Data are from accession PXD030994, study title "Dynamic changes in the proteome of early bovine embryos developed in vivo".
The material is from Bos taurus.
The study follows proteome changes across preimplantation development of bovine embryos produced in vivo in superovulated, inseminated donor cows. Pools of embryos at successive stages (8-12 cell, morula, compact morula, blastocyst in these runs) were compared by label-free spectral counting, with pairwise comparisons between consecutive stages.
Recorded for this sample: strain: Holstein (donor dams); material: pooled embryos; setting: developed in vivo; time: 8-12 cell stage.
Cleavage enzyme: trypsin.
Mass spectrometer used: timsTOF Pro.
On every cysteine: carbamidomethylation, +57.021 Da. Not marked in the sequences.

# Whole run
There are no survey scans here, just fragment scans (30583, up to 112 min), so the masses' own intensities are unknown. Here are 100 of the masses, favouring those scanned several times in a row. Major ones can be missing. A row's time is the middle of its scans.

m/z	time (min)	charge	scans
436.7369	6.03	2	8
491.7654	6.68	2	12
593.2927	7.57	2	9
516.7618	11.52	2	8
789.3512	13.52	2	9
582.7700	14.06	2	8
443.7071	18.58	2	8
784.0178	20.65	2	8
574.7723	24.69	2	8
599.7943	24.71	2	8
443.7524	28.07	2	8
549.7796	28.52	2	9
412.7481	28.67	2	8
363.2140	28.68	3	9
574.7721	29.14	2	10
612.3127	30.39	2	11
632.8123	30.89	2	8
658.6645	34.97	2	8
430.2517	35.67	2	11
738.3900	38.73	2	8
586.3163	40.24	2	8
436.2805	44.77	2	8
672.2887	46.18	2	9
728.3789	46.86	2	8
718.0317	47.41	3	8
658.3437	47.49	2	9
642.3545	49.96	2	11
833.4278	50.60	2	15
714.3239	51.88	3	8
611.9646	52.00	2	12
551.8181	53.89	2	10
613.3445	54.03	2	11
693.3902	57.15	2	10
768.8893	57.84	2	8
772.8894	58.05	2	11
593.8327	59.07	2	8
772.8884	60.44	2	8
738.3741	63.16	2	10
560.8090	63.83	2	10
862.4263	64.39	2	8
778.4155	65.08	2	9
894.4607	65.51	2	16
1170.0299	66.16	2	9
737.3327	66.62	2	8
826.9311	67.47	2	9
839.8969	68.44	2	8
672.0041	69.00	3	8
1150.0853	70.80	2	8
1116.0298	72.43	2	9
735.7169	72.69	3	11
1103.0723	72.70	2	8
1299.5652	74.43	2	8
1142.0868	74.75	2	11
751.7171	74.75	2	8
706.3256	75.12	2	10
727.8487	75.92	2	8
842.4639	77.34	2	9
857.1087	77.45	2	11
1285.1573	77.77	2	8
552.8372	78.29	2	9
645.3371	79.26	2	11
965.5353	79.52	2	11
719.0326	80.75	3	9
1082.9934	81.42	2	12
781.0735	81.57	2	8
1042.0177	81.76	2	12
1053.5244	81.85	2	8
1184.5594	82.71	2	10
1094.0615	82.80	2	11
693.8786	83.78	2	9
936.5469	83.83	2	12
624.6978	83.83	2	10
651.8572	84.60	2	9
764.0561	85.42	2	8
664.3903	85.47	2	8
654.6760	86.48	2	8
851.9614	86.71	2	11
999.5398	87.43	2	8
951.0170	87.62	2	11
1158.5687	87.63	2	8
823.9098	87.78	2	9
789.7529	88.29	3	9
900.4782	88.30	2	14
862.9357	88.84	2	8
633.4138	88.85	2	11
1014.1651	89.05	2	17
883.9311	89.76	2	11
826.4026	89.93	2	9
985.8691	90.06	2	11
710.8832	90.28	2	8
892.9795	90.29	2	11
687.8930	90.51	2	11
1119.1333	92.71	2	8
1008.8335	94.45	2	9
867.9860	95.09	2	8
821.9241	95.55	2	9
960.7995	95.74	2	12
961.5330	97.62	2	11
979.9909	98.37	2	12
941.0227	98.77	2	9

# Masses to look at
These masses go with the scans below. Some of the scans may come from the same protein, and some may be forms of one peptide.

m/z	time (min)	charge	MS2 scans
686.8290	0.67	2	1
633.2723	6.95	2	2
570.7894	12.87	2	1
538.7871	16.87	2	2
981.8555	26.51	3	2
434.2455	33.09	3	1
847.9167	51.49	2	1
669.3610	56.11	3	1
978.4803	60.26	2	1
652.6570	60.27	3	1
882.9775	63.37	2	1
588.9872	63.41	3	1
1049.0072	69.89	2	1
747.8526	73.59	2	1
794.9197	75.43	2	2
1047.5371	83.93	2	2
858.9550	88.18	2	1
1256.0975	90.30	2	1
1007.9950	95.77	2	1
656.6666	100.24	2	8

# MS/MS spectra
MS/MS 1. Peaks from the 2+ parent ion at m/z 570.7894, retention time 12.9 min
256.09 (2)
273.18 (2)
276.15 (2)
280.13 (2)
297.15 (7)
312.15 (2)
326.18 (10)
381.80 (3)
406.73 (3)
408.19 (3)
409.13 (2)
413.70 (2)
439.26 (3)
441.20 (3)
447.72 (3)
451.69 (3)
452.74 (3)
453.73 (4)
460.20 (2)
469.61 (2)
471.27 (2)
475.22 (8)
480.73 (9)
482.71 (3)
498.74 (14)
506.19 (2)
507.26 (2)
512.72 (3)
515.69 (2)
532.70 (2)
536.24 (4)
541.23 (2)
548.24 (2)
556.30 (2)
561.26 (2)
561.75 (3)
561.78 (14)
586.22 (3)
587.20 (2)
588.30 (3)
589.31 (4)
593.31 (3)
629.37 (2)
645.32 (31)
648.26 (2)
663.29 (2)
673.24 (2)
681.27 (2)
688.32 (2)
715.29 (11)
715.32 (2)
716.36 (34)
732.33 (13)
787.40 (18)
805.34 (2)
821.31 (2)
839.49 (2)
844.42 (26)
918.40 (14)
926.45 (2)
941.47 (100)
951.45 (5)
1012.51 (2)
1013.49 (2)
Possible sequences:
* QAPGAAGLGQDR | 99%
Protein: EMD protein (EMD, Q3SX08)
Peak identities:
256.09 (2) ?
273.18 (2) ?
276.15 (2) ?
280.13 (2) b3-NH3
297.15 (7) b3
312.15 (2) ?
326.18 (10) ?
381.80 (3) ?
406.73 (3) ?
408.19 (3) b5-NH3
409.13 (2) ?
413.70 (2) ?
439.26 (3) ?
441.20 (3) ?
447.72 (3) ?
451.69 (3) ?
452.74 (3) ?
453.73 (4) ?
460.20 (2) ?
469.61 (2) ?
471.27 (2) ?
475.22 (8) y4
480.73 (9) ?
482.71 (3) ?
498.74 (14) ?
506.19 (2) ?
507.26 (2) ?
512.72 (3) ?
515.69 (2) ?
532.70 (2) ?
536.24 (4) b7-NH3
541.23 (2) ?
548.24 (2) ?
556.30 (2) ?
561.26 (2) ?
561.75 (3) ?
561.78 (14) parent-H2O 2+
586.22 (3) ?
587.20 (2) ?
588.30 (3) y5
589.31 (4) ?
593.31 (3) ?
629.37 (2) ?
645.32 (31) y6
648.26 (2) ?
663.29 (2) ?
673.24 (2) ?
681.27 (2) ?
688.32 (2) ?
715.29 (11) ?
715.32 (2) ?
716.36 (34) y7
732.33 (13) ?
787.40 (18) y8
805.34 (2) ?
821.31 (2) ?
839.49 (2) ?
844.42 (26) y9
918.40 (14) ?
926.45 (2) ?
941.47 (100) y10
951.45 (5) ?
1012.51 (2) y11
1013.49 (2) ?

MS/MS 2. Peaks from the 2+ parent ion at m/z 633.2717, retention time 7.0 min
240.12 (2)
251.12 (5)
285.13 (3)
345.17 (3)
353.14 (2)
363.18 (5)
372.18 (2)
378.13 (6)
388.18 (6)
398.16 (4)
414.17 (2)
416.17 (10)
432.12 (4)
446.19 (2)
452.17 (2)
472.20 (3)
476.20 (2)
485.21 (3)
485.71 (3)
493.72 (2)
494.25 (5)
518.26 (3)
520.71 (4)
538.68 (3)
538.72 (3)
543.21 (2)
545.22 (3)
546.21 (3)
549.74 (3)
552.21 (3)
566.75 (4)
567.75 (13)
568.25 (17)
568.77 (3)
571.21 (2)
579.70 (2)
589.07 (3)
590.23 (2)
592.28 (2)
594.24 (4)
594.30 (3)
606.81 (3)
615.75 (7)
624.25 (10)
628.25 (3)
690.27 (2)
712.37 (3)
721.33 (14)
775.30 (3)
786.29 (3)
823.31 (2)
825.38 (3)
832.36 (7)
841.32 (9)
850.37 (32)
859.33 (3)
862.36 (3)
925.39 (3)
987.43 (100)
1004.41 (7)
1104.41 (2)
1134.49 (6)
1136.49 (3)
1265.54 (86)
Possible sequences:
* MFHEETQTDK | 99%
Protein: C-1-tetrahydrofolate synthase, cytoplasmic (MTHFD1, A4FUD0)
Peak identities:
240.12 (2) ?
251.12 (5) a2
285.13 (3) ?
345.17 (3) y3-H2O
353.14 (2) ?
363.18 (5) y3
372.18 (2) ?
378.13 (6) ?
388.18 (6) a3
398.16 (4) b3-H2O
414.17 (2) int FHE
416.17 (10) b3
432.12 (4) ?
446.19 (2) int TQTD
452.17 (2) b7 2+
472.20 (3) ?
476.20 (2) ?
485.21 (3) y8-H2O 2+
485.71 (3) y8-NH3 2+
493.72 (2) ?
494.25 (5) ?
518.26 (3) ?
520.71 (4) ?
538.68 (3) ?
538.72 (3) ?
543.21 (2) int FHEE
545.22 (3) b4
546.21 (3) ?
549.74 (3) ?
552.21 (3) ?
566.75 (4) ?
567.75 (13) y9 2+
568.25 (17) y9 2+ M+1
568.77 (3) ?
571.21 (2) ?
579.70 (2) ?
589.07 (3) ?
590.23 (2) ?
592.28 (2) y5
594.24 (4) ?
594.30 (3) ?
606.81 (3) ?
615.75 (7) ?
624.25 (10) ?
628.25 (3) ?
690.27 (2) ?
712.37 (3) ?
721.33 (14) y6
775.30 (3) b6
786.29 (3) ?
823.31 (2) ?
825.38 (3) ?
832.36 (7) y7-H2O
841.32 (9) ?
850.37 (32) y7
859.33 (3) ?
862.36 (3) ?
925.39 (3) ?
987.43 (100) y8
1004.41 (7) b8
1104.41 (2) ?
1134.49 (6) y9
1136.49 (3) ?
1265.54 (86) parent

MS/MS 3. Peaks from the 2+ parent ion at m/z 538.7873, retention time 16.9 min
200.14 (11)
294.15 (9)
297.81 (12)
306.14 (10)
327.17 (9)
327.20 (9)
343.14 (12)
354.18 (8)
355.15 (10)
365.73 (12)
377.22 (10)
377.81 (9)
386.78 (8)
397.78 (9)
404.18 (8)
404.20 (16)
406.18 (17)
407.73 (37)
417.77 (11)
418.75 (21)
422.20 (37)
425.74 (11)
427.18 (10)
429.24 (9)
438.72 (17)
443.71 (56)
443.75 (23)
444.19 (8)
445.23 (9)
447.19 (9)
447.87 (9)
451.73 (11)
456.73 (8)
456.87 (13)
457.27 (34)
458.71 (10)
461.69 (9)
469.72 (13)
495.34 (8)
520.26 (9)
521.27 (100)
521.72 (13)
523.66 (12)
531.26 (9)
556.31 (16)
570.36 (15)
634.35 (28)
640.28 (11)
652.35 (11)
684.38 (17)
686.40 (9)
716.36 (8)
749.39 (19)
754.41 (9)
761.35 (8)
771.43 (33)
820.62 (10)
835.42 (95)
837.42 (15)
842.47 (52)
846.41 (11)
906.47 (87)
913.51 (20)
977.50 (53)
Possible sequences:
* VAASNIVQM[Oxidation]K | 99%
Protein: Proteasome subunit beta type-2 (PSMB2, Q5E9K0)
Peak identities:
200.14 (11) ?
294.15 (9) y2
297.81 (12) ?
306.14 (10) ?
327.17 (9) ?
327.20 (9) int NIV
343.14 (12) ?
354.18 (8) ?
355.15 (10) ?
365.73 (12) ?
377.22 (10) ?
377.81 (9) ?
386.78 (8) ?
397.78 (9) ?
404.18 (8) ?
404.20 (16) y3-H2O
406.18 (17) ?
407.73 (37) ?
417.77 (11) ?
418.75 (21) ?
422.20 (37) y3
425.74 (11) ?
427.18 (10) ?
429.24 (9) ?
438.72 (17) ?
443.71 (56) ?
443.75 (23) ?
444.19 (8) ?
445.23 (9) y8-NH3 2+
447.19 (9) ?
447.87 (9) ?
451.73 (11) ?
456.73 (8) ?
456.87 (13) ?
457.27 (34) y4-CH4SO
458.71 (10) ?
461.69 (9) ?
469.72 (13) ?
495.34 (8) ?
520.26 (9) ?
521.27 (100) y4
521.72 (13) ?
523.66 (12) ?
531.26 (9) ?
556.31 (16) b6
570.36 (15) y5-CH4SO
634.35 (28) y5
640.28 (11) ?
652.35 (11) ?
684.38 (17) ?
686.40 (9) ?
716.36 (8) ?
749.39 (19) ?
754.41 (9) ?
761.35 (8) ?
771.43 (33) y7-CH4SO
820.62 (10) ?
835.42 (95) y7
837.42 (15) ?
842.47 (52) y8-CH4SO
846.41 (11) ?
906.47 (87) y8
913.51 (20) y9-CH4SO
977.50 (53) y9

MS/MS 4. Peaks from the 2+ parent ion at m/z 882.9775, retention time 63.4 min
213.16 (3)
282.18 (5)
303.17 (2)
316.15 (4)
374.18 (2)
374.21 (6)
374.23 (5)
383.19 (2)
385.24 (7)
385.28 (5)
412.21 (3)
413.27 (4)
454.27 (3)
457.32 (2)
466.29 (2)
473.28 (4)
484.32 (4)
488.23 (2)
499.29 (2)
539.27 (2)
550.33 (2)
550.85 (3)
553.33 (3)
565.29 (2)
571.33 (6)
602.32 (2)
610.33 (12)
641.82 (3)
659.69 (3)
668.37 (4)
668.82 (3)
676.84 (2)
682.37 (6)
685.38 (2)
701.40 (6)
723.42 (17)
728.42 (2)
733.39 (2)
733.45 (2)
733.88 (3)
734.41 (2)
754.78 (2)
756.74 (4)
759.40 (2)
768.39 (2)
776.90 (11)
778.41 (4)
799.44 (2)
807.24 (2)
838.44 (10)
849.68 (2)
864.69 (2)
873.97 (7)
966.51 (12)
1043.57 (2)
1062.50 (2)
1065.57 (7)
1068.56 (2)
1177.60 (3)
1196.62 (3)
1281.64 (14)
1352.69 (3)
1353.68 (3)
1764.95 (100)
Possible sequences:
* LVSLASEVQDLHVAQR | 99%
Protein: Membrane-bound acylglycerophosphatidylinositol O-acyltransferase MBOAT7 (MBOAT7, Q0VCY6)
Peak identities:
213.16 (3) b2
282.18 (5) b3-H2O
303.17 (2) y2
316.15 (4) int SEV
374.18 (2) ?
374.21 (6) y3
374.23 (5) ?
383.19 (2) ?
385.24 (7) ?
385.28 (5) a4
412.21 (3) ?
413.27 (4) b4
454.27 (3) ?
457.32 (2) ?
466.29 (2) ?
473.28 (4) y4
484.32 (4) b5
488.23 (2) ?
499.29 (2) ?
539.27 (2) ?
550.33 (2) ?
550.85 (3) ?
553.33 (3) b6-H2O
565.29 (2) ?
571.33 (6) b6
602.32 (2) ?
610.33 (12) y5
641.82 (3) ?
659.69 (3) ?
668.37 (4) ?
668.82 (3) ?
676.84 (2) y12 2+
682.37 (6) b7-H2O
685.38 (2) ?
701.40 (6) ?
723.42 (17) y6
728.42 (2) ?
733.39 (2) y13 2+
733.45 (2) ?
733.88 (3) ?
734.41 (2) ?
754.78 (2) ?
756.74 (4) ?
759.40 (2) ?
768.39 (2) y14-NH3 2+
776.90 (11) y14 2+
778.41 (4) ?
799.44 (2) b8
807.24 (2) ?
838.44 (10) y7
849.68 (2) ?
864.69 (2) ?
873.97 (7) parent-H2O 2+
966.51 (12) y8
1043.57 (2) ?
1062.50 (2) ?
1065.57 (7) y9
1068.56 (2) ?
1177.60 (3) y10-NH3
1196.62 (3) ?
1281.64 (14) y11
1352.69 (3) y12
1353.68 (3) ?
1764.95 (100) parent

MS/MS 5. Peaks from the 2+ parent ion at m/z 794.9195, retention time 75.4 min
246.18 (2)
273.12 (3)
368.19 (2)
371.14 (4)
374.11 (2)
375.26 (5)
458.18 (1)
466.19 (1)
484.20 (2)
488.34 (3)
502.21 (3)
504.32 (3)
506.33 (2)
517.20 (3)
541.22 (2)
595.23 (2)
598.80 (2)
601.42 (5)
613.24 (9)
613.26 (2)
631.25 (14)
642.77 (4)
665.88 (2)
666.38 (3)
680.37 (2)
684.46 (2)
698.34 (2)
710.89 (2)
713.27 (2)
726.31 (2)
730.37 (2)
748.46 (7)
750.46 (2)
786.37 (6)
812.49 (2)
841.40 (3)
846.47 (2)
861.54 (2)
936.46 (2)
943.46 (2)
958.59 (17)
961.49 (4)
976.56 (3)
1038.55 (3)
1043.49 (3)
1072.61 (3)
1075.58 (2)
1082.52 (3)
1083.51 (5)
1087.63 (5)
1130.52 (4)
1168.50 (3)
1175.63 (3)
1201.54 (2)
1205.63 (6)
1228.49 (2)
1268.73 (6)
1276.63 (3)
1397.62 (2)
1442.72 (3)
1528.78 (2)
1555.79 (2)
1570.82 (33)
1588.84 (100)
Possible sequences:
* EEDKEPIIELFVK | 99%
Protein: Chloride intracellular channel protein 4 (CLIC4, Q9XSA7)
Peak identities:
246.18 (2) y2
273.12 (3) ?
368.19 (2) ?
371.14 (4) ?
374.11 (2) b3
375.26 (5) ?
458.18 (1) ?
466.19 (1) ?
484.20 (2) b4-H2O
488.34 (3) ?
502.21 (3) b4
504.32 (3) ?
506.33 (2) y4
517.20 (3) ?
541.22 (2) ?
595.23 (2) ?
598.80 (2) b10 2+
601.42 (5) ?
613.24 (9) b5-H2O
613.26 (2) ?
631.25 (14) b5
642.77 (4) ?
665.88 (2) y11 2+
666.38 (3) ?
680.37 (2) ?
684.46 (2) ?
698.34 (2) ?
710.89 (2) ?
713.27 (2) ?
726.31 (2) ?
730.37 (2) ?
748.46 (7) y6
750.46 (2) ?
786.37 (6) ?
812.49 (2) ?
841.40 (3) b7
846.47 (2) ?
861.54 (2) y7
936.46 (2) b8-H2O
943.46 (2) ?
958.59 (17) y8
961.49 (4) ?
976.56 (3) ?
1038.55 (3) ?
1043.49 (3) ?
1072.61 (3) ?
1075.58 (2) ?
1082.52 (3) ?
1083.51 (5) b9
1087.63 (5) y9
1130.52 (4) ?
1168.50 (3) ?
1175.63 (3) ?
1201.54 (2) ?
1205.63 (6) ?
1228.49 (2) ?
1268.73 (6) ?
1276.63 (3) ?
1397.62 (2) ?
1442.72 (3) b12
1528.78 (2) ?
1555.79 (2) ?
1570.82 (33) ?
1588.84 (100) parent

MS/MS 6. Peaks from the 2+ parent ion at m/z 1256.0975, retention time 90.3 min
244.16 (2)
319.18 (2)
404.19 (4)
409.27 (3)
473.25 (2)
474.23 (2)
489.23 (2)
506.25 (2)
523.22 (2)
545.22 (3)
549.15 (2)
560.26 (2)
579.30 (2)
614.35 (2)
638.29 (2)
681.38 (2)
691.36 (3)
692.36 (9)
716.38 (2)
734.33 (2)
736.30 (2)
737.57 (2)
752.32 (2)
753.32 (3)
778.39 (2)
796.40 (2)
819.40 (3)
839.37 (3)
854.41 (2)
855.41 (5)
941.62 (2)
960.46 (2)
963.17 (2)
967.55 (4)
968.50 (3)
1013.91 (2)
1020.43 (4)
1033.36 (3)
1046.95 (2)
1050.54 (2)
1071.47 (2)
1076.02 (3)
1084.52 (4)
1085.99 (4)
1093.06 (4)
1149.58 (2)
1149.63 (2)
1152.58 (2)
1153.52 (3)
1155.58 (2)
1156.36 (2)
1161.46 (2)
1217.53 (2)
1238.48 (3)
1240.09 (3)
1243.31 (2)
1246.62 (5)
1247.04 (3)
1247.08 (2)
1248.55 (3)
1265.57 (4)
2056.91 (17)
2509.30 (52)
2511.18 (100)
Possible sequences:
* LIDLPEDYSSLINQASNFSCPK | 90%
Protein: E3 ubiquitin-protein ligase (UBR2, E1BCW1)
Peak identities:
244.16 (2) y2
319.18 (2) ?
404.19 (4) y3
409.27 (3) ?
473.25 (2) ?
474.23 (2) ?
489.23 (2) ?
506.25 (2) ?
523.22 (2) ?
545.22 (3) ?
549.15 (2) ?
560.26 (2) ?
579.30 (2) ?
614.35 (2) ?
638.29 (2) y5
681.38 (2) b6
691.36 (3) ?
692.36 (9) ?
716.38 (2) ?
734.33 (2) y6-H2O
736.30 (2) ?
737.57 (2) ?
752.32 (2) y6
753.32 (3) ?
778.39 (2) b7-H2O
796.40 (2) b7
819.40 (3) ?
839.37 (3) y7
854.41 (2) ?
855.41 (5) ?
941.62 (2) ?
960.46 (2) ?
963.17 (2) ?
967.55 (4) ?
968.50 (3) ?
1013.91 (2) ?
1020.43 (4) y9-H2O
1033.36 (3) ?
1046.95 (2) ?
1050.54 (2) ?
1071.47 (2) ?
1076.02 (3) ?
1084.52 (4) ?
1085.99 (4) ?
1093.06 (4) ?
1149.58 (2) ?
1149.63 (2) ?
1152.58 (2) ?
1153.52 (3) ?
1155.58 (2) ?
1156.36 (2) ?
1161.46 (2) ?
1217.53 (2) ?
1238.48 (3) ?
1240.09 (3) ?
1243.31 (2) ?
1246.62 (5) b11
1247.04 (3) ?
1247.08 (2) parent-H2O 2+
1248.55 (3) y11-NH3
1265.57 (4) y11
2056.91 (17) y18
2509.30 (52) ?
2511.18 (100) parent

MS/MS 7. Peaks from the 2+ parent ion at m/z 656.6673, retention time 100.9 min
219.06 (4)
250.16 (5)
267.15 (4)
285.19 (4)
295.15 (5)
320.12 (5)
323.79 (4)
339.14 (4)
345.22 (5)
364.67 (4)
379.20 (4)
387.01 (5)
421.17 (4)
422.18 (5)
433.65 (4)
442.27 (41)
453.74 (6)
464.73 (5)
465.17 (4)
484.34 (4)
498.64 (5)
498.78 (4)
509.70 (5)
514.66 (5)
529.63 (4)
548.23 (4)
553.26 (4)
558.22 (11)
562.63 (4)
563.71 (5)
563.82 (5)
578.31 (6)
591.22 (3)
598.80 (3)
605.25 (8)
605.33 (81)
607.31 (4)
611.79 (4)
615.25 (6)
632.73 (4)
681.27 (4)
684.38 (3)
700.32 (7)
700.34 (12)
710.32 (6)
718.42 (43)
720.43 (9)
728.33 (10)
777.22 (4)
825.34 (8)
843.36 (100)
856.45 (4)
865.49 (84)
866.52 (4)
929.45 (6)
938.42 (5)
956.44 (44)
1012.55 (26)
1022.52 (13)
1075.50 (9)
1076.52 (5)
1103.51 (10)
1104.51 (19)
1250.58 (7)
Possible sequences: unidentified

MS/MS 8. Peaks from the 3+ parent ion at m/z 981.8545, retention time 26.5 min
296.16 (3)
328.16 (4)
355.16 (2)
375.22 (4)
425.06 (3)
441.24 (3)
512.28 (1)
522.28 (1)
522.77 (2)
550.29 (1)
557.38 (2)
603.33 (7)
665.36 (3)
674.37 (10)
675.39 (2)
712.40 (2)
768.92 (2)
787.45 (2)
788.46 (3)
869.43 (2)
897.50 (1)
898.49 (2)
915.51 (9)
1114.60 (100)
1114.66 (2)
Possible sequences:
* NVLLVELFDFLGAPGMIPTSINDQLVK | 55%
* something else | 45%
Protein: RING finger protein 17 (RNF17, E1BFJ4), if the peptide is right
Peak identities:
296.16 (3) ?
328.16 (4) ?
355.16 (2) ?
375.22 (4) ?
425.06 (3) ?
441.24 (3) ?
512.28 (1) ?
522.28 (1) ?
522.77 (2) ?
550.29 (1) ?
557.38 (2) ?
603.33 (7) ?
665.36 (3) ?
674.37 (10) ?
675.39 (2) ?
712.40 (2) ?
768.92 (2) ?
787.45 (2) ?
788.46 (3) ?
869.43 (2) ?
897.50 (1) ?
898.49 (2) y8-H2O
915.51 (9) ?
1114.60 (100) y10
1114.66 (2) ?

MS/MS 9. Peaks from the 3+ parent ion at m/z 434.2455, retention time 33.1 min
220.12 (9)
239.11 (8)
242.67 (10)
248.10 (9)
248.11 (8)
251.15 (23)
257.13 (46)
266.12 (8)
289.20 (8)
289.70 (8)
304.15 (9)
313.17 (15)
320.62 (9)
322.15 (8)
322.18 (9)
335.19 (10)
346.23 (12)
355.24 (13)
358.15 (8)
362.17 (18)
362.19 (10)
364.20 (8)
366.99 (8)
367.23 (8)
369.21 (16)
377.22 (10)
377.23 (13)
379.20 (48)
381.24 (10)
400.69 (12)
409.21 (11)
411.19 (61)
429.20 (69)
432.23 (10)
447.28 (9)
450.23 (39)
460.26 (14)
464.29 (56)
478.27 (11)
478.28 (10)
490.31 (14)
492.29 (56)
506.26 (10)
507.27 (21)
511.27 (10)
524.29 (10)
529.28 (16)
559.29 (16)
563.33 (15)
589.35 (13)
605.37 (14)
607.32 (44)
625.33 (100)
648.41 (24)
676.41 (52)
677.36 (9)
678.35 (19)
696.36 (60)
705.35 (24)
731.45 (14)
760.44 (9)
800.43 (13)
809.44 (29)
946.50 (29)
Possible sequences:
* LLQHLAPVATHT | 99%
Protein: Inositol polyphosphate 1-phosphatase (INPP1, P21327)
Peak identities:
220.12 (9) ?
239.11 (8) y2-H2O
242.67 (10) ?
248.10 (9) ?
248.11 (8) ?
251.15 (23) int HL
257.13 (46) y2
266.12 (8) int QH
289.20 (8) ?
289.70 (8) ?
304.15 (9) y6-H2O 2+
313.17 (15) y6 2+
320.62 (9) ?
322.15 (8) ?
322.18 (9) ?
335.19 (10) ?
346.23 (12) ?
355.24 (13) b3
358.15 (8) ?
362.17 (18) ?
362.19 (10) ?
364.20 (8) ?
366.99 (8) ?
367.23 (8) ?
369.21 (16) int PVAT
377.22 (10) ?
377.23 (13) ?
379.20 (48) int LQH
381.24 (10) ?
400.69 (12) ?
409.21 (11) ?
411.19 (61) y4-H2O
429.20 (69) y4
432.23 (10) ?
447.28 (9) ?
450.23 (39) ?
460.26 (14) ?
464.29 (56) ?
478.27 (11) ?
478.28 (10) ?
490.31 (14) ?
492.29 (56) b4
506.26 (10) int PVATH
507.27 (21) ?
511.27 (10) ?
524.29 (10) ?
529.28 (16) y10-NH3 2+
559.29 (16) ?
563.33 (15) ?
589.35 (13) ?
605.37 (14) b5
607.32 (44) y6-H2O
625.33 (100) y6
648.41 (24) a6
676.41 (52) b6
677.36 (9) ?
678.35 (19) y7-H2O
696.36 (60) y7
705.35 (24) ?
731.45 (14) ?
760.44 (9) ?
800.43 (13) ?
809.44 (29) y8
946.50 (29) y9

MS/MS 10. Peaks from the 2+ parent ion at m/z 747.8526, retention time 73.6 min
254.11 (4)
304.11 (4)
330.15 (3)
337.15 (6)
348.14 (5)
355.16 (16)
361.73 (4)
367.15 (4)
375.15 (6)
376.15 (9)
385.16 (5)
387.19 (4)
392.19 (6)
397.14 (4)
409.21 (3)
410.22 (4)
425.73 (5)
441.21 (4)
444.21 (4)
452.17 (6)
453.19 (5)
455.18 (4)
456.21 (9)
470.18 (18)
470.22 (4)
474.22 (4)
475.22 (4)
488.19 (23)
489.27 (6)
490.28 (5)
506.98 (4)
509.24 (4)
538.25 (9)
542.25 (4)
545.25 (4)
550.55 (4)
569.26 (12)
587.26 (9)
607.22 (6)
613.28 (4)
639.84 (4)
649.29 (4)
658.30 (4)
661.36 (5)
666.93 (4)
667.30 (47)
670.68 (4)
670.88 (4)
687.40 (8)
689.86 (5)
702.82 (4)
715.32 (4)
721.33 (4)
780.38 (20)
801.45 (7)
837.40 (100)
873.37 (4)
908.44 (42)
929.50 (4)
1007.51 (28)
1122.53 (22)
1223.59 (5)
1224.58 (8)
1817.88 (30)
Possible sequences:
* [Acetyl]-AASTDVAGLEESFR | 99%
Protein: Tubulin polymerization-promoting protein family member 3 (TPPP3, Q3ZCC8)
Peak identities:
254.11 (4) b3-H2O
304.11 (4) int STD
330.15 (3) ?
337.15 (6) ?
348.14 (5) ?
355.16 (16) b4-H2O
361.73 (4) ?
367.15 (4) ?
375.15 (6) int ASTD
376.15 (9) ?
385.16 (5) ?
387.19 (4) int TDVA
392.19 (6) y3-NH3
397.14 (4) ?
409.21 (3) y3
410.22 (4) ?
425.73 (5) ?
441.21 (4) ?
444.21 (4) ?
452.17 (6) ?
453.19 (5) ?
455.18 (4) ?
456.21 (9) ?
470.18 (18) b5-H2O
470.22 (4) ?
474.22 (4) ?
475.22 (4) ?
488.19 (23) b5
489.27 (6) ?
490.28 (5) ?
506.98 (4) ?
509.24 (4) ?
538.25 (9) y4
542.25 (4) ?
545.25 (4) ?
550.55 (4) ?
569.26 (12) b6-H2O
587.26 (9) b6
607.22 (6) ?
613.28 (4) ?
639.84 (4) ?
649.29 (4) y5-H2O
658.30 (4) b7
661.36 (5) ?
666.93 (4) ?
667.30 (47) y5
670.68 (4) ?
670.88 (4) ?
687.40 (8) ?
689.86 (5) ?
702.82 (4) ?
715.32 (4) b8
721.33 (4) ?
780.38 (20) y6
801.45 (7) ?
837.40 (100) y7
873.37 (4) ?
908.44 (42) y8
929.50 (4) ?
1007.51 (28) y9
1122.53 (22) y10
1223.59 (5) y11
1224.58 (8) ?
1817.88 (30) ?

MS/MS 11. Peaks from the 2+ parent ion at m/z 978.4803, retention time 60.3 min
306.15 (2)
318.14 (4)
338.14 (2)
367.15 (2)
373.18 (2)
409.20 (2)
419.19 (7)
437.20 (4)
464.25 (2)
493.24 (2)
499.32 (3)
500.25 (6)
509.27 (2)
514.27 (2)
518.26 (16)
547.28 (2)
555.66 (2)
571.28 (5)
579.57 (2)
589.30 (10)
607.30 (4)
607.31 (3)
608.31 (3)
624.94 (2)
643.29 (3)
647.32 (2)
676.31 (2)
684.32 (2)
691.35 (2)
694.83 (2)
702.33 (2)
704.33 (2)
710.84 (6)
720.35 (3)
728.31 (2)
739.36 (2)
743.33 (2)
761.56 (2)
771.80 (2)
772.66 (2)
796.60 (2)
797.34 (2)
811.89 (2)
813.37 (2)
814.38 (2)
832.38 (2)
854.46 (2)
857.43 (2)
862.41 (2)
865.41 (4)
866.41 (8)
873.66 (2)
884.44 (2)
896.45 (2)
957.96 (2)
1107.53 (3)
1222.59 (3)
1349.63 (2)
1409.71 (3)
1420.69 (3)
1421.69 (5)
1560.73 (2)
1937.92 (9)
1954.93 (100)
Possible sequences:
* STFTVAQNELFEAHYAK | 90%
Protein: Sulfotransferase 1A1 (SULT1A1, P50227)
Peak identities:
306.15 (2) ?
318.14 (4) b3-H2O
338.14 (2) ?
367.15 (2) ?
373.18 (2) ?
409.20 (2) a4
419.19 (7) b4-H2O
437.20 (4) b4
464.25 (2) ?
493.24 (2) ?
499.32 (3) ?
500.25 (6) ?
509.27 (2) ?
514.27 (2) ?
518.26 (16) y4
547.28 (2) ?
555.66 (2) ?
571.28 (5) ?
579.57 (2) ?
589.30 (10) y5
607.30 (4) ?
607.31 (3) b6
608.31 (3) ?
624.94 (2) ?
643.29 (3) ?
647.32 (2) ?
676.31 (2) ?
684.32 (2) ?
691.35 (2) ?
694.83 (2) ?
702.33 (2) y12-NH3 2+
704.33 (2) ?
710.84 (6) y12 2+
720.35 (3) ?
728.31 (2) ?
739.36 (2) ?
743.33 (2) ?
761.56 (2) ?
771.80 (2) ?
772.66 (2) ?
796.60 (2) ?
797.34 (2) ?
811.89 (2) ?
813.37 (2) ?
814.38 (2) ?
832.38 (2) b8-NH3
854.46 (2) ?
857.43 (2) ?
862.41 (2) ?
865.41 (4) y7
866.41 (8) ?
873.66 (2) ?
884.44 (2) y15 2+
896.45 (2) ?
957.96 (2) ?
1107.53 (3) y9
1222.59 (3) ?
1349.63 (2) y11
1409.71 (3) ?
1420.69 (3) y12
1421.69 (5) b13-NH3
1560.73 (2) ?
1937.92 (9) ?
1954.93 (100) ?

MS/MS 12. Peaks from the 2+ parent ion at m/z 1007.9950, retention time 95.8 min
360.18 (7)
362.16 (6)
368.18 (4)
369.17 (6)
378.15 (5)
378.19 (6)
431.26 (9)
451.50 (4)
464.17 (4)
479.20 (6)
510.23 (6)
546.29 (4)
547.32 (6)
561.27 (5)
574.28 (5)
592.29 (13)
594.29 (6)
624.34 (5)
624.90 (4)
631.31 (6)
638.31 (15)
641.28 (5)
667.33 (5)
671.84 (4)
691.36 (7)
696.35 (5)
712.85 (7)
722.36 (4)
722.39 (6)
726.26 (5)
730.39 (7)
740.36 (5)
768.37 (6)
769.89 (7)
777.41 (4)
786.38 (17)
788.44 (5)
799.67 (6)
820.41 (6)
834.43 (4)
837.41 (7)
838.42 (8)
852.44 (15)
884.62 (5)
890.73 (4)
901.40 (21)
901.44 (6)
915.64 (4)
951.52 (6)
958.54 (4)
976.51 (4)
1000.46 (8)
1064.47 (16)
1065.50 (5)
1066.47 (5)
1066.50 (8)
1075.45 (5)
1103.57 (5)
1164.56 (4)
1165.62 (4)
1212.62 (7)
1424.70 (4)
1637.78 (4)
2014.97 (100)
Possible sequences:
* LTYVDFLVYDVLDM[Oxidation]HR | 90%
Protein: Glutathione S-transferase Mu 1 (GSTM1, Q9N0V4)
Peak identities:
360.18 (7) ?
362.16 (6) ?
368.18 (4) ?
369.17 (6) ?
378.15 (5) ?
378.19 (6) b3
431.26 (9) ?
451.50 (4) ?
464.17 (4) ?
479.20 (6) ?
510.23 (6) ?
546.29 (4) ?
547.32 (6) ?
561.27 (5) ?
574.28 (5) b5-H2O
592.29 (13) b5
594.29 (6) ?
624.34 (5) ?
624.90 (4) ?
631.31 (6) ?
638.31 (15) ?
641.28 (5) ?
667.33 (5) ?
671.84 (4) ?
691.36 (7) ?
696.35 (5) ?
712.85 (7) ?
722.36 (4) ?
722.39 (6) y6-CH4SO
726.26 (5) ?
730.39 (7) ?
740.36 (5) ?
768.37 (6) ?
769.89 (7) ?
777.41 (4) ?
786.38 (17) y6
788.44 (5) ?
799.67 (6) ?
820.41 (6) ?
834.43 (4) b7-H2O
837.41 (7) y7-CH4SO
838.42 (8) ?
852.44 (15) b7
884.62 (5) ?
890.73 (4) ?
901.40 (21) ?
901.44 (6) ?
915.64 (4) ?
951.52 (6) b8
958.54 (4) ?
976.51 (4) ?
1000.46 (8) ?
1064.47 (16) y8
1065.50 (5) ?
1066.47 (5) ?
1066.50 (8) ?
1075.45 (5) ?
1103.57 (5) ?
1164.56 (4) ?
1165.62 (4) ?
1212.62 (7) y10-CH4SO
1424.70 (4) ?
1637.78 (4) y13
2014.97 (100) parent

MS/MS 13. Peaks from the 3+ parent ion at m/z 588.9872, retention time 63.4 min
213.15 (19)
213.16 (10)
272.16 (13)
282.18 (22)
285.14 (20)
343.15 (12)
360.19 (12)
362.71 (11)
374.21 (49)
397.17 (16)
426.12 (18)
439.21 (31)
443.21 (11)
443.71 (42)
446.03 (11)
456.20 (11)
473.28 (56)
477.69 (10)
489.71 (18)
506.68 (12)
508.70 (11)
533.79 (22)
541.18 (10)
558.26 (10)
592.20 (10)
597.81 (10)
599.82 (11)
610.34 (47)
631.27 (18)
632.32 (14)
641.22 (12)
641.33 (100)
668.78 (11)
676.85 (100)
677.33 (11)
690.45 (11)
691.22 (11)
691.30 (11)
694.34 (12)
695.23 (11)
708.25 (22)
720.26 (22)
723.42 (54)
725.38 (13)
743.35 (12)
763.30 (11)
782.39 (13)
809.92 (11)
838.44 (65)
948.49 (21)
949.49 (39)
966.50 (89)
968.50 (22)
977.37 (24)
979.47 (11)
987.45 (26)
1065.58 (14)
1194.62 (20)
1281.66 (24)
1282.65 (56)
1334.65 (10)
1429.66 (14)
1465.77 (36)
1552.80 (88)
The same neutral mass as scan 4, at another charge and at about the same time. The peaks in common include scan 4's b2, y4, y5, y6, y7, y8, y9 and y12 2+.
Possible sequences:
* LVSLASEVQDLHVAQR | 99%
Protein: Membrane-bound acylglycerophosphatidylinositol O-acyltransferase MBOAT7 (MBOAT7, Q0VCY6)
Peak identities:
213.15 (19) ?
213.16 (10) b2
272.16 (13) int SLA
282.18 (22) b3-H2O
285.14 (20) ?
343.15 (12) ?
360.19 (12) ?
362.71 (11) ?
374.21 (49) ?
397.17 (16) ?
426.12 (18) ?
439.21 (31) ?
443.21 (11) ?
443.71 (42) ?
446.03 (11) ?
456.20 (11) ?
473.28 (56) y4
477.69 (10) ?
489.71 (18) ?
506.68 (12) ?
508.70 (11) ?
533.79 (22) ?
541.18 (10) ?
558.26 (10) ?
592.20 (10) ?
597.81 (10) y10 2+
599.82 (11) ?
610.34 (47) y5
631.27 (18) ?
632.32 (14) y11-H2O 2+
641.22 (12) ?
641.33 (100) y11 2+
668.78 (11) ?
676.85 (100) y12 2+
677.33 (11) ?
690.45 (11) ?
691.22 (11) ?
691.30 (11) ?
694.34 (12) ?
695.23 (11) ?
708.25 (22) ?
720.26 (22) ?
723.42 (54) y6
725.38 (13) ?
743.35 (12) ?
763.30 (11) ?
782.39 (13) ?
809.92 (11) ?
838.44 (65) y7
948.49 (21) y8-H2O
949.49 (39) ?
966.50 (89) y8
968.50 (22) ?
977.37 (24) ?
979.47 (11) ?
987.45 (26) ?
1065.58 (14) y9
1194.62 (20) y10
1281.66 (24) ?
1282.65 (56) ?
1334.65 (10) ?
1429.66 (14) ?
1465.77 (36) y13
1552.80 (88) y14

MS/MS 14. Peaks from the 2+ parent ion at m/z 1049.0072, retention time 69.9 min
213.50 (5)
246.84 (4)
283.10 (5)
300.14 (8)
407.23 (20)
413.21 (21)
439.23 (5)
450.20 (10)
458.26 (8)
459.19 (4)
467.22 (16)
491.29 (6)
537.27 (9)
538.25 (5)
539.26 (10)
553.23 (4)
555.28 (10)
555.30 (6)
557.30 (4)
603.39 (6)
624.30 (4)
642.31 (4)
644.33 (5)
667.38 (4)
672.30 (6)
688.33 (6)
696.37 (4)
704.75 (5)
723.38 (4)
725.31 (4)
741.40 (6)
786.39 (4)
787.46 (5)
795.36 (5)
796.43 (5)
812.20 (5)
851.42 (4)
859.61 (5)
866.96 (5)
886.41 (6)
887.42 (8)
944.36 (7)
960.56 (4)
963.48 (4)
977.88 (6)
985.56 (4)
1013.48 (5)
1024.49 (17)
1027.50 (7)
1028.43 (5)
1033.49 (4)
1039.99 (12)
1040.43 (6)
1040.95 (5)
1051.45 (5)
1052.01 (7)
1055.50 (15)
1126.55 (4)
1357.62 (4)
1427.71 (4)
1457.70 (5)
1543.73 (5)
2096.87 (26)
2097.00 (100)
Possible sequences:
* NGQLAASVETAGDSELFLM[Oxidation]K | 99%
Protein: Fascin (FSCN1, Q3MHK9)
Peak identities:
213.50 (5) ?
246.84 (4) ?
283.10 (5) b3-NH3
300.14 (8) ?
407.23 (20) y3
413.21 (21) b4
439.23 (5) ?
450.20 (10) ?
458.26 (8) ?
459.19 (4) ?
467.22 (16) b5-NH3
491.29 (6) ?
537.27 (9) b6-H2O
538.25 (5) b6-NH3
539.26 (10) ?
553.23 (4) ?
555.28 (10) b6
555.30 (6) ?
557.30 (4) ?
603.39 (6) ?
624.30 (4) b7-H2O
642.31 (4) b7
644.33 (5) ?
667.38 (4) y5
672.30 (6) ?
688.33 (6) ?
696.37 (4) ?
704.75 (5) ?
723.38 (4) b8-H2O
725.31 (4) ?
741.40 (6) b8
786.39 (4) ?
787.46 (5) ?
795.36 (5) ?
796.43 (5) y6
812.20 (5) ?
851.42 (4) ?
859.61 (5) ?
866.96 (5) ?
886.41 (6) ?
887.42 (8) ?
944.36 (7) ?
960.56 (4) ?
963.48 (4) y18 2+
977.88 (6) ?
985.56 (4) ?
1013.48 (5) ?
1024.49 (17) b11-H2O
1027.50 (7) ?
1028.43 (5) ?
1033.49 (4) ?
1039.99 (12) parent-H2O 2+
1040.43 (6) ?
1040.95 (5) ?
1051.45 (5) ?
1052.01 (7) ?
1055.50 (15) y9
1126.55 (4) y10
1357.62 (4) ?
1427.71 (4) ?
1457.70 (5) ?
1543.73 (5) b16
2096.87 (26) ?
2097.00 (100) parent

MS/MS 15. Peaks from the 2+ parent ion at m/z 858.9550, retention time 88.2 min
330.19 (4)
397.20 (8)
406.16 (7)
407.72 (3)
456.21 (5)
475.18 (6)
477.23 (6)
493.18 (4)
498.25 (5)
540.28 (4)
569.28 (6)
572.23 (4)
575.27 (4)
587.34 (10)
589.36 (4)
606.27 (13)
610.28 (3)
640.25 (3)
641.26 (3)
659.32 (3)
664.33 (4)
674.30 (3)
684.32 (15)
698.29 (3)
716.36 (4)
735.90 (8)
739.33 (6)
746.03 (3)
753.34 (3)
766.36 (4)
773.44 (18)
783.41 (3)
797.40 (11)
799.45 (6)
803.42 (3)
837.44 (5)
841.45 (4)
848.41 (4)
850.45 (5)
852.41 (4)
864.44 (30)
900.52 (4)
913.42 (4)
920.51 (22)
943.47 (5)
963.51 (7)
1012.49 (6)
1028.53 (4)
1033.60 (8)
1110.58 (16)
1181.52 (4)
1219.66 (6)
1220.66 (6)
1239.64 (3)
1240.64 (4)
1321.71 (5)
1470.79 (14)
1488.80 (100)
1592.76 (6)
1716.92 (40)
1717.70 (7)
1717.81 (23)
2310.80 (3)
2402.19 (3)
Possible sequences:
* IDPATGEIFSVALLDR | 90%
Protein: Cadherin-17 (CDH17, A6H7H6)
Peak identities:
330.19 (4) ?
397.20 (8) b4
406.16 (7) ?
407.72 (3) ?
456.21 (5) int PATGE
475.18 (6) ?
477.23 (6) ?
493.18 (4) ?
498.25 (5) b5
540.28 (4) ?
569.28 (6) int PATGEI
572.23 (4) ?
575.27 (4) ?
587.34 (10) y5
589.36 (4) ?
606.27 (13) ?
610.28 (3) ?
640.25 (3) ?
641.26 (3) ?
659.32 (3) ?
664.33 (4) ?
674.30 (3) ?
684.32 (15) b7
698.29 (3) ?
716.36 (4) ?
735.90 (8) y14-H2O 2+
739.33 (6) ?
746.03 (3) ?
753.34 (3) ?
766.36 (4) ?
773.44 (18) y7
783.41 (3) ?
797.40 (11) b8
799.45 (6) ?
803.42 (3) ?
837.44 (5) ?
841.45 (4) ?
848.41 (4) ?
850.45 (5) parent-NH3 2+
852.41 (4) ?
864.44 (30) ?
900.52 (4) ?
913.42 (4) ?
920.51 (22) y8
943.47 (5) ?
963.51 (7) ?
1012.49 (6) ?
1028.53 (4) ?
1033.60 (8) y9
1110.58 (16) ?
1181.52 (4) ?
1219.66 (6) y11
1220.66 (6) y11 M+1
1239.64 (3) ?
1240.64 (4) ?
1321.71 (5) ?
1470.79 (14) y14-H2O
1488.80 (100) y14
1592.76 (6) ?
1716.92 (40) ?
1717.70 (7) ?
1717.81 (23) ?
2310.80 (3) ?
2402.19 (3) ?
Likely interfering peptide: ISFEEFVSLM[Oxidation]QELK/2 at m/z 858.43, with 477.23: b4; 606.27: b5; 664.33: y5; 753.34: b6; 852.41: b7; 864.44: y7; 963.51: y8; 1110.58: y9

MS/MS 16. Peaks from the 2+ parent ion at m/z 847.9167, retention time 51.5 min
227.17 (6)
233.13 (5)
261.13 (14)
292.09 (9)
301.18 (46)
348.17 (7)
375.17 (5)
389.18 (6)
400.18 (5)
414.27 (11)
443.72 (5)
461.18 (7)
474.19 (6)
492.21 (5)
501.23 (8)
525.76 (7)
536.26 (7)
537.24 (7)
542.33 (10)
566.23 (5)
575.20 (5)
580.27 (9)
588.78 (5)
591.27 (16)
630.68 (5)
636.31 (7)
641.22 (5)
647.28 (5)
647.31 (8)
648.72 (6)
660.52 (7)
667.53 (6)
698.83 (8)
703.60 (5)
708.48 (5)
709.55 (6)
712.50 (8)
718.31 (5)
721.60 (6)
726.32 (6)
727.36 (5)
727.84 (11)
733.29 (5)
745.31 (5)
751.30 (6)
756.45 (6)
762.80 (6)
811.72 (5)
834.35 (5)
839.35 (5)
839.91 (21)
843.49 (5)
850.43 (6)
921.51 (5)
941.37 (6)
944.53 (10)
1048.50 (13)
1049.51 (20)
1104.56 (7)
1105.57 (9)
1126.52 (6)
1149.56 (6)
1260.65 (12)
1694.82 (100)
Possible sequences:
* M[Oxidation]LSSGVCTSTIQLPGK | 99%
Protein: NADP-retinol dehydrogenase (RDH11, A0AAA9T8I6)
Peak identities:
227.17 (6) ?
233.13 (5) a2
261.13 (14) b2
292.09 (9) ?
301.18 (46) y3
348.17 (7) ?
375.17 (5) ?
389.18 (6) ?
400.18 (5) ?
414.27 (11) y4
443.72 (5) ?
461.18 (7) ?
474.19 (6) b5-H2O
492.21 (5) b5
501.23 (8) ?
525.76 (7) ?
536.26 (7) ?
537.24 (7) ?
542.33 (10) y5
566.23 (5) ?
575.20 (5) ?
580.27 (9) ?
588.78 (5) ?
591.27 (16) b6
630.68 (5) ?
636.31 (7) ?
641.22 (5) ?
647.28 (5) ?
647.31 (8) ?
648.72 (6) ?
660.52 (7) ?
667.53 (6) ?
698.83 (8) ?
703.60 (5) ?
708.48 (5) ?
709.55 (6) ?
712.50 (8) ?
718.31 (5) ?
721.60 (6) ?
726.32 (6) ?
727.36 (5) ?
727.84 (11) ?
733.29 (5) b7-H2O
745.31 (5) ?
751.30 (6) b7
756.45 (6) y7
762.80 (6) ?
811.72 (5) ?
834.35 (5) b8-H2O
839.35 (5) ?
839.91 (21) ?
843.49 (5) y8
850.43 (6) ?
921.51 (5) ?
941.37 (6) ?
944.53 (10) y9
1048.50 (13) ?
1049.51 (20) ?
1104.56 (7) y10
1105.57 (9) y10 M+1
1126.52 (6) ?
1149.56 (6) ?
1260.65 (12) y12
1694.82 (100) parent

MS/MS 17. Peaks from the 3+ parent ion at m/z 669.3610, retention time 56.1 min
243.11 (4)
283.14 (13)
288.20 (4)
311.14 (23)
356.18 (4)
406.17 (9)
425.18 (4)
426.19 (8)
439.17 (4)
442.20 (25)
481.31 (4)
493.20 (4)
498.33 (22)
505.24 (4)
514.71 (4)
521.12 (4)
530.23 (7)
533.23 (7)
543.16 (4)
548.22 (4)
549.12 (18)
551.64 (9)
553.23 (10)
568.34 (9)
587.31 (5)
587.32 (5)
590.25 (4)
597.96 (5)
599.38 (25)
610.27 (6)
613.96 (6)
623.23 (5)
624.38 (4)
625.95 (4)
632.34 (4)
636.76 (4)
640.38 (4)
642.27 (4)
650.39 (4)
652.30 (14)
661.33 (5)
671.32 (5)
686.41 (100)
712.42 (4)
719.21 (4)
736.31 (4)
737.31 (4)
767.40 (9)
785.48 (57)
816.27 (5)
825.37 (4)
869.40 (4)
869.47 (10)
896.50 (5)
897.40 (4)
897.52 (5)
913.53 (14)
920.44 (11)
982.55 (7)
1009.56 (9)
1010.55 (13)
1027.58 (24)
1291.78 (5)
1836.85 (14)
Possible sequences: unknown

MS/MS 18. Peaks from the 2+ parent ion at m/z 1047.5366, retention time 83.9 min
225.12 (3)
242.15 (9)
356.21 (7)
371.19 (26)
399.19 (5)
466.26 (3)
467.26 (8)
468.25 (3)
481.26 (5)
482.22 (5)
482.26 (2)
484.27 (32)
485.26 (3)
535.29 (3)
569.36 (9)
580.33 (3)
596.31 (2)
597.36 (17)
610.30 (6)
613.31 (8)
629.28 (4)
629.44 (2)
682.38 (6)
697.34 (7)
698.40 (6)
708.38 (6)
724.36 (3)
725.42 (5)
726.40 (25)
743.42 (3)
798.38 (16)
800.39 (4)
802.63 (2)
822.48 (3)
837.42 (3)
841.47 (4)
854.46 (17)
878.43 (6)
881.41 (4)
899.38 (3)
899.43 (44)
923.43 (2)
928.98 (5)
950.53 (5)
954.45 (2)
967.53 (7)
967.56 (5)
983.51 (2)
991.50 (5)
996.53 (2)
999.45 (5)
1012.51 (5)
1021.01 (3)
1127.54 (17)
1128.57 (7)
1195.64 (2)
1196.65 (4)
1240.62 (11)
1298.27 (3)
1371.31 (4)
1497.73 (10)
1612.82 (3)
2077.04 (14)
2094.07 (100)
Possible sequences:
* RDLVLAADLASLYAMTQDK | 60%
* something else | 40%
Protein: Plexin-B2 (PLXNB2, G3X755), if the peptide is right
Peak identities:
225.12 (3) ?
242.15 (9) ?
356.21 (7) ?
371.19 (26) ?
399.19 (5) ?
466.26 (3) ?
467.26 (8) b4-NH3
468.25 (3) ?
481.26 (5) ?
482.22 (5) ?
482.26 (2) ?
484.27 (32) ?
485.26 (3) ?
535.29 (3) ?
569.36 (9) ?
580.33 (3) ?
596.31 (2) ?
597.36 (17) ?
610.30 (6) ?
613.31 (8) ?
629.28 (4) ?
629.44 (2) ?
682.38 (6) ?
697.34 (7) ?
698.40 (6) ?
708.38 (6) ?
724.36 (3) ?
725.42 (5) ?
726.40 (25) ?
743.42 (3) ?
798.38 (16) ?
800.39 (4) ?
802.63 (2) ?
822.48 (3) ?
837.42 (3) ?
841.47 (4) ?
854.46 (17) ?
878.43 (6) ?
881.41 (4) ?
899.38 (3) ?
899.43 (44) ?
923.43 (2) ?
928.98 (5) ?
950.53 (5) b9-NH3
954.45 (2) ?
967.53 (7) ?
967.56 (5) b9
983.51 (2) ?
991.50 (5) ?
996.53 (2) ?
999.45 (5) ?
1012.51 (5) ?
1021.01 (3) ?
1127.54 (17) y10
1128.57 (7) ?
1195.64 (2) ?
1196.65 (4) ?
1240.62 (11) y11
1298.27 (3) ?
1371.31 (4) ?
1497.73 (10) y14
1612.82 (3) ?
2077.04 (14) ?
2094.07 (100) ?

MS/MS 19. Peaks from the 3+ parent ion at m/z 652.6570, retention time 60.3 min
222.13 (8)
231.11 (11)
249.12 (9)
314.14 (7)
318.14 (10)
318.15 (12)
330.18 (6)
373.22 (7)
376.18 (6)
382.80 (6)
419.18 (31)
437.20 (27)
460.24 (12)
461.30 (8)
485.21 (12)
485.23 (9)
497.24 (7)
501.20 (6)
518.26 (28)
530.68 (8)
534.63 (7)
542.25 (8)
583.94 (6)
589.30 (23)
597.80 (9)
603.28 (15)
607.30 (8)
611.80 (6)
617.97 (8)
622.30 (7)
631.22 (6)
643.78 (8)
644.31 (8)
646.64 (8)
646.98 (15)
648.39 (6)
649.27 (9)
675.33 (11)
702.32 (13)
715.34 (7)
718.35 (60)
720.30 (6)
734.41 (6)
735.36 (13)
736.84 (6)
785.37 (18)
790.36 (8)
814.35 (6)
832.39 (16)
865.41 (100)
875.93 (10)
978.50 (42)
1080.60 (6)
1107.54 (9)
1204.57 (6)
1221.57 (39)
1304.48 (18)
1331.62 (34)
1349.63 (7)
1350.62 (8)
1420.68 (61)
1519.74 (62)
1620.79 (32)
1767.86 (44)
Same neutral mass as scan 11, at another charge and at about the same time. Recurring here: that scan's b4, b6, y4, y5, y7, y9, y11 and y12.
Possible sequences:
* STFTVAQNELFEAHYAK | 90%
Protein: Sulfotransferase 1A1 (SULT1A1, P50227)
Peak identities:
222.13 (8) ?
231.11 (11) int TF-H2O
249.12 (9) int TF
314.14 (7) int AQN
318.14 (10) b3-H2O
318.15 (12) ?
330.18 (6) ?
373.22 (7) ?
376.18 (6) ?
382.80 (6) ?
419.18 (31) b4-H2O
437.20 (27) b4
460.24 (12) ?
461.30 (8) ?
485.21 (12) int FEAH
485.23 (9) int QNEL
497.24 (7) ?
501.20 (6) int EAHY
518.26 (28) y4
530.68 (8) ?
534.63 (7) ?
542.25 (8) ?
583.94 (6) ?
589.30 (23) y5
597.80 (9) ?
603.28 (15) ?
607.30 (8) b6
611.80 (6) ?
617.97 (8) ?
622.30 (7) ?
631.22 (6) ?
643.78 (8) ?
644.31 (8) ?
646.64 (8) parent-H2O 3+
646.98 (15) parent-NH3 3+
648.39 (6) ?
649.27 (9) ?
675.33 (11) y11 2+
702.32 (13) y12-NH3 2+
715.34 (7) ?
718.35 (60) y6
720.30 (6) ?
734.41 (6) ?
735.36 (13) b7
736.84 (6) ?
785.37 (18) ?
790.36 (8) ?
814.35 (6) ?
832.39 (16) b8-NH3
865.41 (100) y7
875.93 (10) y15-NH3 2+
978.50 (42) y8
1080.60 (6) ?
1107.54 (9) y9
1204.57 (6) y10-NH3
1221.57 (39) y10
1304.48 (18) ?
1331.62 (34) y11-H2O
1349.63 (7) y11
1350.62 (8) b12-NH3
1420.68 (61) y12
1519.74 (62) y13
1620.79 (32) y14
1767.86 (44) y15

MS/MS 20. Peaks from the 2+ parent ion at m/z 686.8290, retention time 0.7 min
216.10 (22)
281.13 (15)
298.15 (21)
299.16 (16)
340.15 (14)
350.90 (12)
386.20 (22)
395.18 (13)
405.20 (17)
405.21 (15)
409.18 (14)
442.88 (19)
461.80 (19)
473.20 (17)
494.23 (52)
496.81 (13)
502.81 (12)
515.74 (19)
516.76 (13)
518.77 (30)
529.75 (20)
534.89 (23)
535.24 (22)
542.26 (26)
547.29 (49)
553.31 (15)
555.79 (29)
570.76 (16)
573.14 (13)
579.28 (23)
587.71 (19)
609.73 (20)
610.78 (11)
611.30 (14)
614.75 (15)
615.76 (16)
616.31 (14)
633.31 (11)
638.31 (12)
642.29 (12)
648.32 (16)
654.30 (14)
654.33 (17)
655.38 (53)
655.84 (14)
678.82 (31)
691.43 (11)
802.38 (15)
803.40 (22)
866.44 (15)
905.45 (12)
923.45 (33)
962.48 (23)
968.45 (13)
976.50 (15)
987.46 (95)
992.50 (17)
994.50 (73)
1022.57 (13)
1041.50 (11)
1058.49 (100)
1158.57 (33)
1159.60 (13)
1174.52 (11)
Possible sequences:
* SQVAGQM[Oxidation]LHGGGSK | 90%
Protein: Carnitine O-acetyltransferase (CRAT, Q08DN5)
Peak identities:
216.10 (22) b2
281.13 (15) ?
298.15 (21) ?
299.16 (16) ?
340.15 (14) ?
350.90 (12) ?
386.20 (22) b4
395.18 (13) ?
405.20 (17) ?
405.21 (15) y5
409.18 (14) ?
442.88 (19) ?
461.80 (19) ?
473.20 (17) ?
494.23 (52) y10 2+
496.81 (13) ?
502.81 (12) ?
515.74 (19) ?
516.76 (13) ?
518.77 (30) ?
529.75 (20) y11 2+
534.89 (23) ?
535.24 (22) ?
542.26 (26) y6
547.29 (49) y12-CH4SO 2+
553.31 (15) ?
555.79 (29) ?
570.76 (16) y12-NH3 2+
573.14 (13) ?
579.28 (23) y12 2+
587.71 (19) ?
609.73 (20) ?
610.78 (11) ?
611.30 (14) ?
614.75 (15) ?
615.76 (16) ?
616.31 (14) ?
633.31 (11) ?
638.31 (12) y7-NH3
642.29 (12) ?
648.32 (16) ?
654.30 (14) ?
654.33 (17) ?
655.38 (53) ?
655.84 (14) ?
678.82 (31) ?
691.43 (11) ?
802.38 (15) y8
803.40 (22) ?
866.44 (15) y9-CH4SO
905.45 (12) ?
923.45 (33) ?
962.48 (23) ?
968.45 (13) b9
976.50 (15) ?
987.46 (95) y10
992.50 (17) ?
994.50 (73) y11-CH4SO
1022.57 (13) ?
1041.50 (11) ?
1058.49 (100) y11
1158.57 (33) ?
1159.60 (13) ?
1174.52 (11) ?

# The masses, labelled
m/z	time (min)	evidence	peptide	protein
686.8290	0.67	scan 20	SQVAGQM[Oxidation]LHGGGSK	CRAT
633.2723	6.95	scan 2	MFHEETQTDK	MTHFD1
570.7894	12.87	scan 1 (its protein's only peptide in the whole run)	QAPGAAGLGQDR	EMD (rests on one peptide)
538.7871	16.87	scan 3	VAASNIVQM[Oxidation]K	PSMB2
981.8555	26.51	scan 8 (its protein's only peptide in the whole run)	NVLLVELFDFLGAPGMIPTSINDQLVK (uncertain)	RNF17, if the peptide is right (rests on one peptide)
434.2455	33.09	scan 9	LLQHLAPVATHT	INPP1
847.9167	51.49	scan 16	M[Oxidation]LSSGVCTSTIQLPGK	RDH11
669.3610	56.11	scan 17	unlabelled	-
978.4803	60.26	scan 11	STFTVAQNELFEAHYAK	SULT1A1
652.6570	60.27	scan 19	STFTVAQNELFEAHYAK	SULT1A1
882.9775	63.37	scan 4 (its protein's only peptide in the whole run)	LVSLASEVQDLHVAQR	MBOAT7 (rests on one peptide)
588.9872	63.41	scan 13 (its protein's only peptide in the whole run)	LVSLASEVQDLHVAQR	MBOAT7 (rests on one peptide)
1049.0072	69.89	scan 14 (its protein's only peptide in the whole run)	NGQLAASVETAGDSELFLM[Oxidation]K	FSCN1 (rests on one peptide)
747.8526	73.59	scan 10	[Acetyl]-AASTDVAGLEESFR	TPPP3
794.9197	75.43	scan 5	EEDKEPIIELFVK	CLIC4
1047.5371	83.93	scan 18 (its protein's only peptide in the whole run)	RDLVLAADLASLYAMTQDK (uncertain)	PLXNB2, if the peptide is right (rests on one peptide)
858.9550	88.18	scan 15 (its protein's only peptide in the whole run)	IDPATGEIFSVALLDR	CDH17 (rests on one peptide)
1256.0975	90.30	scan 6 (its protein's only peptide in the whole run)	LIDLPEDYSSLINQASNFSCPK	UBR2 (rests on one peptide)
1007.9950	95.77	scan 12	LTYVDFLVYDVLDM[Oxidation]HR	GSTM1
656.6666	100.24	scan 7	unlabelled	-